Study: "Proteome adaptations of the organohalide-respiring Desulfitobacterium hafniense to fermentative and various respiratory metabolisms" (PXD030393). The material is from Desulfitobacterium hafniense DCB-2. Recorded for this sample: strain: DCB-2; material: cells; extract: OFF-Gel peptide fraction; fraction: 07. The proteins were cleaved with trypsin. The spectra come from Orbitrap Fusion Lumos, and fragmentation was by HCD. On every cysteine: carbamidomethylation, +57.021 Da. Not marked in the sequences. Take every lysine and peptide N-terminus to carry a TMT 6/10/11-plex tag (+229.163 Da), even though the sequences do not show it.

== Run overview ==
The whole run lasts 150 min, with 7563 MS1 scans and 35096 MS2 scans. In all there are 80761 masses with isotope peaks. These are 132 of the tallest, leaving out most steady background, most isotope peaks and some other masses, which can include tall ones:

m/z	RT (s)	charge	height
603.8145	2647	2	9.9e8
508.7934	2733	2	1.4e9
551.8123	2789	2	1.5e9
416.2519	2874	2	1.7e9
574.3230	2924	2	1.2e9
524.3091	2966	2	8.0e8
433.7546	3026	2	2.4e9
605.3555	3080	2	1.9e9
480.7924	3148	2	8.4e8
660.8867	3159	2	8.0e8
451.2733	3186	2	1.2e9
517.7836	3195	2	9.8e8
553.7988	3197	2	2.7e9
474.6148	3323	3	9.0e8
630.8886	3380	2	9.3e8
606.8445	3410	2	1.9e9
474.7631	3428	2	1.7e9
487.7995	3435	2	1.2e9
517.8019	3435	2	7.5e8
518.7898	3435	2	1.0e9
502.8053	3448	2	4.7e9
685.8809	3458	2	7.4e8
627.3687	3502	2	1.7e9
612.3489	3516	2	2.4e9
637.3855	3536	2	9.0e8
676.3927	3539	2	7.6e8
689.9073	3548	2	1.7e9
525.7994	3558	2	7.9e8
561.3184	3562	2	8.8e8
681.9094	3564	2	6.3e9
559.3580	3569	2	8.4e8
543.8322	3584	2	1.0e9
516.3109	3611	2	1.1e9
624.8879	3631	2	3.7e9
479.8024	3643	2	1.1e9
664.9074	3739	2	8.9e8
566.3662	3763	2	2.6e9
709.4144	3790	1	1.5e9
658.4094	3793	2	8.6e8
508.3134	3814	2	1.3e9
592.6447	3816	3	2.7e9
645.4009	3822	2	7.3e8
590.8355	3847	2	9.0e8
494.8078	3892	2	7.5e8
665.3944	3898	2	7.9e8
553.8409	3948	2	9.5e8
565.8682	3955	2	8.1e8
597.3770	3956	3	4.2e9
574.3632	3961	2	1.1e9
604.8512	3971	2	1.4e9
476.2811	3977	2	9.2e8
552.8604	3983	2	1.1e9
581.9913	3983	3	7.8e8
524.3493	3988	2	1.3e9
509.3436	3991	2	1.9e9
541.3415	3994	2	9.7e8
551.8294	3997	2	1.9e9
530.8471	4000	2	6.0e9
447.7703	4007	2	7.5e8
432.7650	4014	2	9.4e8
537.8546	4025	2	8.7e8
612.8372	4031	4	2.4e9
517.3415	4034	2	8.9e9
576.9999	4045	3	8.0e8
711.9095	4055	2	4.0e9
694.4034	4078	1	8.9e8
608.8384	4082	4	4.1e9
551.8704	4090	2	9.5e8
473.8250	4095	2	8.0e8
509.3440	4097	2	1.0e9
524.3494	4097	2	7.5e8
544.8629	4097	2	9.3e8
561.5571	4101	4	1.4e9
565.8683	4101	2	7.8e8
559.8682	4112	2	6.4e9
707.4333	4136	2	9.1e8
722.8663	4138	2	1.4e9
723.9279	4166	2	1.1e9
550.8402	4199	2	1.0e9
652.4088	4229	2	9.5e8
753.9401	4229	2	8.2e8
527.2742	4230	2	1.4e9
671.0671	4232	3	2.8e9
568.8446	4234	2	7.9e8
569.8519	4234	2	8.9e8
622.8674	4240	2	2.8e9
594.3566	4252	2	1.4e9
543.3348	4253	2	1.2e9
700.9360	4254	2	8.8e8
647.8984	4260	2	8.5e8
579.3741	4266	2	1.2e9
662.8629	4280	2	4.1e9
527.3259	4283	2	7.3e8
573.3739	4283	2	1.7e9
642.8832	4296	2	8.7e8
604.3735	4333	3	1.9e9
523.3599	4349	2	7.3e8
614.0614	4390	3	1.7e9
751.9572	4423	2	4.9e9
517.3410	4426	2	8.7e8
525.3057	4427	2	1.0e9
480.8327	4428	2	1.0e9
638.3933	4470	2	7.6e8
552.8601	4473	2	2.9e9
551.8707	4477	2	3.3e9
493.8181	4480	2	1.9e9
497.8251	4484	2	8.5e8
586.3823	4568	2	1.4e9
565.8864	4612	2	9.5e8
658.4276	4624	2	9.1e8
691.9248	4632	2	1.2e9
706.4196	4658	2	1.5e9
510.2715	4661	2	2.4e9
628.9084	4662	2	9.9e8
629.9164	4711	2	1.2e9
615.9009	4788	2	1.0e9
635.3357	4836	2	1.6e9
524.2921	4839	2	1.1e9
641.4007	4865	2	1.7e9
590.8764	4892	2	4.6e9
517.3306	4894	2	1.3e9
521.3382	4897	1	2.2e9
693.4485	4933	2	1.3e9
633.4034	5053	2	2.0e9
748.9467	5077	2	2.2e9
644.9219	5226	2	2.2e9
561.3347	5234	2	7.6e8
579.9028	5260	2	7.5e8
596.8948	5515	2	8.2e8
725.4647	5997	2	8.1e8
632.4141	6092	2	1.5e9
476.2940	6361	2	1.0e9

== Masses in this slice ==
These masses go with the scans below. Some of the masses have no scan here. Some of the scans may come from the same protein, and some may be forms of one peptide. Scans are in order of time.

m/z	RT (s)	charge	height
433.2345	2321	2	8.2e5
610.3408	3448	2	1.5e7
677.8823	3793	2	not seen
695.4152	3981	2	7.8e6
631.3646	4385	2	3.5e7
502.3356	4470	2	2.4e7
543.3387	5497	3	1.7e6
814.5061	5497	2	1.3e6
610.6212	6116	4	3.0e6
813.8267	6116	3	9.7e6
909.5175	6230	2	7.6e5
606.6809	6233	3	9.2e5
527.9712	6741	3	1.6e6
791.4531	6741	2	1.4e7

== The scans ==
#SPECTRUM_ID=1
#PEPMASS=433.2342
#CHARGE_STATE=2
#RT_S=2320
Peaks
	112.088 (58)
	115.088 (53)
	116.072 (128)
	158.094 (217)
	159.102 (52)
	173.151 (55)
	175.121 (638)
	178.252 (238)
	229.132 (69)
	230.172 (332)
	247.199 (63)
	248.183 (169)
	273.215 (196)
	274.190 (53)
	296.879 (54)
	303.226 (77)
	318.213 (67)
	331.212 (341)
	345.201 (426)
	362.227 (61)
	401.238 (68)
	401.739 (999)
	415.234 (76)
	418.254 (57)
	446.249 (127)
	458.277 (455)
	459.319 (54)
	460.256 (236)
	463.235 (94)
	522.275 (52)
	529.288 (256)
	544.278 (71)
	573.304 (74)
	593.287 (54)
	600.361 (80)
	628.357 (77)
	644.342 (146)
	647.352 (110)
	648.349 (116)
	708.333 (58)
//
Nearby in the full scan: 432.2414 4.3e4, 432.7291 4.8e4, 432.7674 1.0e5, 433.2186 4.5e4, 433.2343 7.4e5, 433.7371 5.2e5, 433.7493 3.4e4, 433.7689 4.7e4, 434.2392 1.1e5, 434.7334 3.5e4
Leading candidate: unknown

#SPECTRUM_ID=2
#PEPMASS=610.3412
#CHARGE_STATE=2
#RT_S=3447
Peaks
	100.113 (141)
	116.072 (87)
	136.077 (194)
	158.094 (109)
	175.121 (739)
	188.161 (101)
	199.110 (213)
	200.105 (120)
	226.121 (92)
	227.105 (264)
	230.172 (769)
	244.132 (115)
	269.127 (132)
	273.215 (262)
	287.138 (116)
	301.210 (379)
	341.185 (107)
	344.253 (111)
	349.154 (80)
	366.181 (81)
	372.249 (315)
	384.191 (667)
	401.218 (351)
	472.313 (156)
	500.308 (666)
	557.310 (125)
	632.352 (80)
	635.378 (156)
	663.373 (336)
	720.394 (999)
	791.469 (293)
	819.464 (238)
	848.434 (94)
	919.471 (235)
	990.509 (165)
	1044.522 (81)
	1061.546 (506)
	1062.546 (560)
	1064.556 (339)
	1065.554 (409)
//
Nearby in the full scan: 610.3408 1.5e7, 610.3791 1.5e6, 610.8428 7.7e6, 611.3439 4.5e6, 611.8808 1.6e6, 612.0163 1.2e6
Leading candidate: AAQYGVPER
Conf.: firm, 99%
From: Acyl-ACP thioesterase (Dhaf_3168, B8G1D8)
Assignments:
- 720.394: b5
- 230.172: whole tag
- 175.121: y1
- 384.191: y3-17
- 500.308: b3
- 301.210: b1
- 401.218: y3
- 663.373: b4
- 372.249: b2
- 791.469: a6
- 227.105: internal PE
- 273.215: a1
- 819.464: b6
- 919.471: y8
- 199.110: internal PE-28
- 136.077: immonium Y
- 635.378: a4
- 472.313: a3
- 557.310: y5
- 200.105: internal AQ
- 287.138: y2-17
- 344.253: a2
- 158.094: y1-17
- 848.434: y7
- 349.154: internal QYG

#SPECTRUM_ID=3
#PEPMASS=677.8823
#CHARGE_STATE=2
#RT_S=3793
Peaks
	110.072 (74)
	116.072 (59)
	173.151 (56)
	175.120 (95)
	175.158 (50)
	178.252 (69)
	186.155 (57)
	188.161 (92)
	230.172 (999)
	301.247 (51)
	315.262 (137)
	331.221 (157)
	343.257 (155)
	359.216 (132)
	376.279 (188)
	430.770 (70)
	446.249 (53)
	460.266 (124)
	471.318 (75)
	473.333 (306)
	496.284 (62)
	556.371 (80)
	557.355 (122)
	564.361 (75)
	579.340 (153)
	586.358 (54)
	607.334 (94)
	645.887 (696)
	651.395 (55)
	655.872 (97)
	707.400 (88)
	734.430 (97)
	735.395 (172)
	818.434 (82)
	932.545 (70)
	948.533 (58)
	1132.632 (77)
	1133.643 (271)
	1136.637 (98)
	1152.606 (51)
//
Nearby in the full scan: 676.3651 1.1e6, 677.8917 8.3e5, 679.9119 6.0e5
Leading candidate: ETFQM(+15.99)PK
Conf.: good, 85%
Other candidates: none of these [speculative, 15%]
From: Nitroreductase (Dhaf_0115, B8FZA1)
Assignments:
- 230.172: whole tag
- 645.887: prec-64^2
- 473.333: y2
- 376.279: y1
- 735.395: b4
- 331.221: a1
- 579.340: a3
- 359.216: b1
- 460.266: b2
- 607.334: b3
- 707.400: a4
- 818.434: b5-64
- 556.371: y3-64
- 932.545: y6-64

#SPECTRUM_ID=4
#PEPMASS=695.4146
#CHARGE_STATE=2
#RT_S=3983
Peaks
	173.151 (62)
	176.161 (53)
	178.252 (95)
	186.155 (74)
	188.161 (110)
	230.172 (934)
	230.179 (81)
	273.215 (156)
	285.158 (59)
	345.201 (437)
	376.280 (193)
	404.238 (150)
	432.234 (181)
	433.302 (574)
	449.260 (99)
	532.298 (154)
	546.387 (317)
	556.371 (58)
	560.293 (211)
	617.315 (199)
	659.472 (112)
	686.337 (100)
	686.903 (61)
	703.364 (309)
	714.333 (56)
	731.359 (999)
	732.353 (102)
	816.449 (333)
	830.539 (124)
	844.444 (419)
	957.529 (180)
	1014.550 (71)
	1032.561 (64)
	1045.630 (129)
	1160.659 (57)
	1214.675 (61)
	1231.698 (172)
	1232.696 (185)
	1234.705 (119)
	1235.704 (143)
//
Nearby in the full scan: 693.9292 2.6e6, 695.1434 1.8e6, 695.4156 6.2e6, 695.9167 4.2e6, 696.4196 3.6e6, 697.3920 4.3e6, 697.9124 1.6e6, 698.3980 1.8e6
Leading candidate: DSQGNIIGK
Conf.: firm, 99%
From: Acyl-ACP thioesterase (Dhaf_3168, B8G1D8)
Assignments:
- 731.359: b5
- 230.172: whole tag
- 433.302: y2
- 345.201: b1
- 844.444: b6
- 816.449: a6
- 546.387: y3
- 703.364: a5
- 560.293: b3
- 617.315: b4
- 376.280: y1
- 432.234: b2
- 957.529: b7
- 532.298: a3
- 404.238: a2
- 1045.630: y8
- 830.539: y6
- 659.472: y4
- 1014.550: b8
- 686.903: prec-17^2
- 285.158: internal GNI
- 714.333: b5-17

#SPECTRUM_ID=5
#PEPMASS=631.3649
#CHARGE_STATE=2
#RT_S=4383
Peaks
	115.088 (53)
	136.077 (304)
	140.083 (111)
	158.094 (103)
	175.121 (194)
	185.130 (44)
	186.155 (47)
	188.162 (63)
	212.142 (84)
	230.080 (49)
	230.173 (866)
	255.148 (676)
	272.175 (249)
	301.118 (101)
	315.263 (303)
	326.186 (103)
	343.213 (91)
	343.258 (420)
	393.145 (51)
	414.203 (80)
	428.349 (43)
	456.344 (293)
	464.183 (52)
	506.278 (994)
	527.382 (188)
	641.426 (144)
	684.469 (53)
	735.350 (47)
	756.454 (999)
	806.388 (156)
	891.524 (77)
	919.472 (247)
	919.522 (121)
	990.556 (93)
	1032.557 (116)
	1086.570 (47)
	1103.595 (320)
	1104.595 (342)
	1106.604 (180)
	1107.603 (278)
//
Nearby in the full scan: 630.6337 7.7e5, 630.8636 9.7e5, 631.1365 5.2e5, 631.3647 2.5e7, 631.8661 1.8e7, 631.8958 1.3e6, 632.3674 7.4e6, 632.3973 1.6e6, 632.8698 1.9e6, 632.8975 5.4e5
Leading candidate: IIANDYAPR
Conf.: firm, 99%
From: LL-diaminopimelate aminotransferase (dapL, Q18T09)
Assignments:
- 756.454: b5
- 506.278: y4
- 230.173: whole tag
- 255.148: y2-17
- 343.258: b1
- 136.077: immonium Y
- 315.263: a1
- 456.344: b2
- 272.175: y2
- 919.472: y8
- 175.121: y1
- 527.382: b3
- 806.388: y7
- 641.426: b4
- 919.522: b6
- 158.094: y1-17
- 326.186: y3-17
- 301.118: internal AND
- 990.556: b7
- 343.213: y3
- 414.203: internal IAND
- 891.524: a6
- 464.183: internal ANDY
- 393.145: internal NDY
- 230.080: internal ND
- 735.350: y6
- 185.130: internal IA
- 428.349: a2

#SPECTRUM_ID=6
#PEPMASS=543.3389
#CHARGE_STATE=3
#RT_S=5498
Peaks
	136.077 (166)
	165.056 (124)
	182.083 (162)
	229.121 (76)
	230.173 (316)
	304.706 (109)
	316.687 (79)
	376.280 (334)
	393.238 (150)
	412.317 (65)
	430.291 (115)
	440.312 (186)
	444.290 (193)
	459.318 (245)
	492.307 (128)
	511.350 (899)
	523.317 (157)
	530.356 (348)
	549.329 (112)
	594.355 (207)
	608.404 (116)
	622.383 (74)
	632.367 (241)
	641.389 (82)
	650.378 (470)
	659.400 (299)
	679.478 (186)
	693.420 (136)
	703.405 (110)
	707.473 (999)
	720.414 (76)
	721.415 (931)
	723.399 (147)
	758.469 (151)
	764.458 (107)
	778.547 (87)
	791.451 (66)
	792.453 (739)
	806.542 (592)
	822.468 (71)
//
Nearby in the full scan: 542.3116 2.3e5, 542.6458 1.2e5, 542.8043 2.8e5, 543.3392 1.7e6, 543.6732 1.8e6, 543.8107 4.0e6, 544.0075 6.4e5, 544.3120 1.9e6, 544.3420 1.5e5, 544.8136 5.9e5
Leading candidate: PLAPVVVEAM(+15.99)K
Conf.: firm, 99%
From: LL-diaminopimelate aminotransferase (dapL, Q18T09)
Assignments:
- 707.473: b5
- 511.350: b3
- 806.542: b6
- 530.356: y3-64
- 376.280: y1
- 230.173: whole tag
- 659.400: y4-64
- 459.318: y2-64
- 594.355: y3
- 679.478: a5
- 440.312: b2
- 523.317: y2
- 758.469: y5-64
- 723.399: y4
- 608.404: b4
- 778.547: a6
- 822.468: y5
- 412.317: a2

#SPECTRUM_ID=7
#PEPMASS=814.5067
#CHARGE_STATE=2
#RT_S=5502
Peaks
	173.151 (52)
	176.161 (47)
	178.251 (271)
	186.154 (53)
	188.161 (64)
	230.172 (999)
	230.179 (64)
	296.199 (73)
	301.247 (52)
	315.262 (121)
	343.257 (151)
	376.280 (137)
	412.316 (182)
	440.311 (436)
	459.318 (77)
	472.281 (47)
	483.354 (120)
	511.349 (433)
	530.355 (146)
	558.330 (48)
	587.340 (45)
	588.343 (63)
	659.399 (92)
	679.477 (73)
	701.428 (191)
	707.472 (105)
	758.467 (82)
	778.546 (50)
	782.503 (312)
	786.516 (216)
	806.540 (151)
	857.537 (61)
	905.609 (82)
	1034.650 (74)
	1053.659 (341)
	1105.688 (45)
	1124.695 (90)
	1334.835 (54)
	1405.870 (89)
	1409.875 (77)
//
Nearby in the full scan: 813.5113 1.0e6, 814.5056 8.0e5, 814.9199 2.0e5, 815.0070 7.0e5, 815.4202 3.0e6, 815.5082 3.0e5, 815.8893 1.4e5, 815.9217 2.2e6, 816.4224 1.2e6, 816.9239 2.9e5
Same neutral mass as scan 6, in a different charge state and at about the same time. The peaks in common include scan 6's b2, b3, b5, b6 and y1.
Leading candidate: PLAPVVVEAM(+15.99)K
Conf.: firm, 99%
From: LL-diaminopimelate aminotransferase (dapL, Q18T09)
Assignments:
- 230.172: whole tag
- 440.311: b2
- 511.349: b3
- 1053.659: y8-64
- 782.503: prec-64^2
- 412.316: a2
- 806.540: b6
- 530.355: y3-64
- 376.280: y1
- 483.354: a3
- 707.472: b5
- 659.399: y4-64
- 1124.695: y9-64
- 758.467: y5-64
- 905.609: b7
- 459.318: y2-64
- 1034.650: b8
- 296.199: internal PVV
- 679.477: a5
- 857.537: y6-64
- 778.546: a6
- 1105.688: b9

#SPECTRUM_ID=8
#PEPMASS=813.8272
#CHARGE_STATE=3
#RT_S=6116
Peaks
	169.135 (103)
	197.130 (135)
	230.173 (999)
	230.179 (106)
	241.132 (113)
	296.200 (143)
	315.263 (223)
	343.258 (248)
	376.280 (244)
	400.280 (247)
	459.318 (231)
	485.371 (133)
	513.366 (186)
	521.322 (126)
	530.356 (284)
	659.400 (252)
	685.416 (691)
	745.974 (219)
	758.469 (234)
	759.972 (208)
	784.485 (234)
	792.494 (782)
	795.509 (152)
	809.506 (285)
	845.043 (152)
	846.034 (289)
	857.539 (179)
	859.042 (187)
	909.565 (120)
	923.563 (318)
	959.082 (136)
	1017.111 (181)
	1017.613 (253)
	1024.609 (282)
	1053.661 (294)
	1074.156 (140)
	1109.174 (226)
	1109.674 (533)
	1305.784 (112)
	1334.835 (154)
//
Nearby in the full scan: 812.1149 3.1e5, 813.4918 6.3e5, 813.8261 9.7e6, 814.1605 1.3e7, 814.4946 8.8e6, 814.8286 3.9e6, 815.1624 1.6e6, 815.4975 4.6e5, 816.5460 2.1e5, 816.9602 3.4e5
Leading candidate: LGIGDVTRPLAPVVVEAM(+15.99)K
Conf.: firm, 99%
From: LL-diaminopimelate aminotransferase (dapL, Q18T09)
Assignments:
- 230.173: whole tag
- 792.494: prec-64^3
- 685.416: b5
- 923.563: b16^2
- 1053.661: y8-64
- 809.506: b14^2
- 530.356: y3-64
- 1024.609: b8-17
- 659.400: y4-64
- 343.258: b1
- 400.280: b2
- 376.280: y1
- 758.469: y5-64
- 784.485: b6
- 459.318: y2-64
- 315.263: a1
- 759.972: b13^2
- 859.042: b15^2
- 513.366: b3
- 857.539: y6-64
- 1334.835: y11-64
- 296.200: internal PVV
- 959.082: b17^2
- 485.371: a3
- 521.322: b8^2
- 1305.784: b11-17

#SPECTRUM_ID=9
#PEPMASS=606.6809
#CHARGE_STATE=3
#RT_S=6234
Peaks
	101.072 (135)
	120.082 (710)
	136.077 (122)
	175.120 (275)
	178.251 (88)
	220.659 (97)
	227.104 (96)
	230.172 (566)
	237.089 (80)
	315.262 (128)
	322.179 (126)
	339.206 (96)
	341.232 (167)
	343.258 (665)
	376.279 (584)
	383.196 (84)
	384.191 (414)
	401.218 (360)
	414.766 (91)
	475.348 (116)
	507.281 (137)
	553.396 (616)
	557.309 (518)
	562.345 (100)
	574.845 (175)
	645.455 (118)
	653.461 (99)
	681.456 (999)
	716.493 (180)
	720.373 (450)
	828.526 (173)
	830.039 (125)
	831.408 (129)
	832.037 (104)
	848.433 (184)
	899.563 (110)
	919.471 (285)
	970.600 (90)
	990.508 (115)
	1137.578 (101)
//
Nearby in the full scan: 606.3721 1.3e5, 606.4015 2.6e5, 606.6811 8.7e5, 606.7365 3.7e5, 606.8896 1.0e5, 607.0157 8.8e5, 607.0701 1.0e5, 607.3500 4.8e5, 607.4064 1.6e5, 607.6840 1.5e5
Against scan 2, this peptide measures about 598.35 Da heavier. Shared peaks include scan 2's y1, y3, y5, y7 and y8. Moved by the same mass: that scan's b1 to 899.563 (b6 here), b2 to 970.600 (b7 here).
Leading candidate: IPLQFAAQYGVPER
Conf.: firm, 99%
From: Acyl-ACP thioesterase (Dhaf_3168, B8G1D8)
Assignments:
- 681.456: b4
- 120.082: immonium F
- 343.258: b1
- 553.396: b3
- 230.172: whole tag
- 557.309: y5
- 720.373: y6
- 384.191: y3-17
- 401.218: y3
- 919.471: y8
- 175.120: y1
- 848.433: y7
- 828.526: b5
- 101.072: immonium Q
- 831.408: y7-17
- 315.262: a1
- 136.077: immonium Y
- 990.508: y9
- 899.563: b6
- 1137.578: y10
- 653.461: a4
- 227.104: internal PE
- 339.206: internal PLQ
- 970.600: b7
- 383.196: internal GVPE

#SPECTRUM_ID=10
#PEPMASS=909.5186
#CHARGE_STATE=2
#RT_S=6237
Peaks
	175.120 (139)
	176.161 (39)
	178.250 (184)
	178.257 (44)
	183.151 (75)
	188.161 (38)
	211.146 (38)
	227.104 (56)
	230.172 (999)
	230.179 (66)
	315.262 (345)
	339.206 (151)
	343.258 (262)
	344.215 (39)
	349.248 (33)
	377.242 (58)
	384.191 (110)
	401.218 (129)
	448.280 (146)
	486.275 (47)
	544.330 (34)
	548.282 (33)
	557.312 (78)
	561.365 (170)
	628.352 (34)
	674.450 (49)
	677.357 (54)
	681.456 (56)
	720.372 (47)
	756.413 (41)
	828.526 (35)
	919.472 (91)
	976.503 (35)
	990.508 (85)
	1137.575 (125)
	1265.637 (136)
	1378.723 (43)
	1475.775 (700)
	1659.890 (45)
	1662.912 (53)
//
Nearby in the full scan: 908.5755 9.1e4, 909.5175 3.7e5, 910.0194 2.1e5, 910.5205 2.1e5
Same neutral mass as scan 9, in a different charge state and at about the same time. The peaks in common include scan 9's b5, y1, y3, y5, y6, y8, y9 and y10.
Leading candidate: IPLQFAAQYGVPER
Conf.: firm, 99%
From: Acyl-ACP thioesterase (Dhaf_3168, B8G1D8)
Assignments:
- 230.172: whole tag
- 1475.775: y13
- 315.262: a1
- 343.258: b1
- 339.206: internal PLQ
- 175.120: y1
- 1265.637: y11
- 401.218: y3
- 1137.575: y10
- 384.191: y3-17
- 919.472: y8
- 990.508: y9
- 557.312: y5
- 183.151: internal PL-28
- 681.456: b4
- 227.104: internal PE
- 720.372: y6
- 486.275: internal PLQF
- 1378.723: y12
- 211.146: internal PL
- 828.526: b5
- 628.352: internal PLQFAA

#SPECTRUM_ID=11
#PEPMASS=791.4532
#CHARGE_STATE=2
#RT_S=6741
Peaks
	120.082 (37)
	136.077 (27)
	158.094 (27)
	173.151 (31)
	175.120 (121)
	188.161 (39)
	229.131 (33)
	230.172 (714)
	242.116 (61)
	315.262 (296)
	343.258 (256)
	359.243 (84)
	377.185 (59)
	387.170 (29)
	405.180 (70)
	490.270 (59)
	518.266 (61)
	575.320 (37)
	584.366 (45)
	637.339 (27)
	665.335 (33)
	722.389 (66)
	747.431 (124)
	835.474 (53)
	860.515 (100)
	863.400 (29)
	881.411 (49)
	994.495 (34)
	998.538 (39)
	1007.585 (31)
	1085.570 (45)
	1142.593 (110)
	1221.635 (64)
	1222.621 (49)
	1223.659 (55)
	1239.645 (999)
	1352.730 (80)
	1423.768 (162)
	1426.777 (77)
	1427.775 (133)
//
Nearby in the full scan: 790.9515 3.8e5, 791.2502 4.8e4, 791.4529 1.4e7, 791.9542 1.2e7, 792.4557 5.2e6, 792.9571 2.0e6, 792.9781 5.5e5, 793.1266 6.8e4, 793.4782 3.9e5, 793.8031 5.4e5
Leading candidate: LPGSYLFSEIAR
Conf.: firm, 99%
From: LL-diaminopimelate aminotransferase (dapL, Q18T09)
Assignments:
- 1239.645: y11
- 230.172: whole tag
- 315.262: a1
- 343.258: b1
- 747.431: b5
- 175.120: y1
- 1142.593: y10
- 860.515: b6
- 359.243: y3
- 405.180: internal PGSY
- 722.389: y6
- 1221.635: y11-18
- 242.116: internal PGS
- 518.266: internal PGSYL
- 1223.659: b9
- 835.474: y7
- 1222.621: y11-17
- 584.366: b4
- 1085.570: y9
- 998.538: y8
- 120.082: immonium F
- 575.320: y5
- 229.131: y2-17
- 665.335: internal PGSYLF
- 1007.585: b7
- 158.094: y1-17
- 136.077: immonium Y

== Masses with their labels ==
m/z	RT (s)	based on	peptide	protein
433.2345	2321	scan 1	not assigned	-
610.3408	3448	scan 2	AAQYGVPER	Acyl-ACP thioesterase (B8G1D8)
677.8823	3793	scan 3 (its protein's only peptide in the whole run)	ETFQM(+15.99)PK	Nitroreductase (B8FZA1) (rests on one peptide)
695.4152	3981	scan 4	DSQGNIIGK	Acyl-ACP thioesterase (B8G1D8)
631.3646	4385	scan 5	IIANDYAPR	dapL
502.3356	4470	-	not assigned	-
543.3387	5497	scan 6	PLAPVVVEAM(+15.99)K	dapL
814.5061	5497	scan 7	PLAPVVVEAM(+15.99)K	dapL
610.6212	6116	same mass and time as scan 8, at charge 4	LGIGDVTRPLAPVVVEAM(+15.99)K	dapL
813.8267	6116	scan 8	LGIGDVTRPLAPVVVEAM(+15.99)K	dapL
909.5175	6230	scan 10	IPLQFAAQYGVPER	Acyl-ACP thioesterase (B8G1D8)
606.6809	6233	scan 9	IPLQFAAQYGVPER	Acyl-ACP thioesterase (B8G1D8)
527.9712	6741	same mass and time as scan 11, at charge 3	LPGSYLFSEIAR	dapL
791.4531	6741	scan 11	LPGSYLFSEIAR	dapL

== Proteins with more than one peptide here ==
- Scans 2, 4, 9 and 10: 3 peptides of Acyl-ACP thioesterase (Dhaf_3168, B8G1D8). These scans cover residues 96-104 and 122-135 of its 247 residues.
- Scans 5, 6, 7, 8 and 11: 4 peptides of LL-diaminopimelate aminotransferase (dapL, Q18T09). These scans cover residues 11-22, 39-57 and 85-93 of its 411 residues.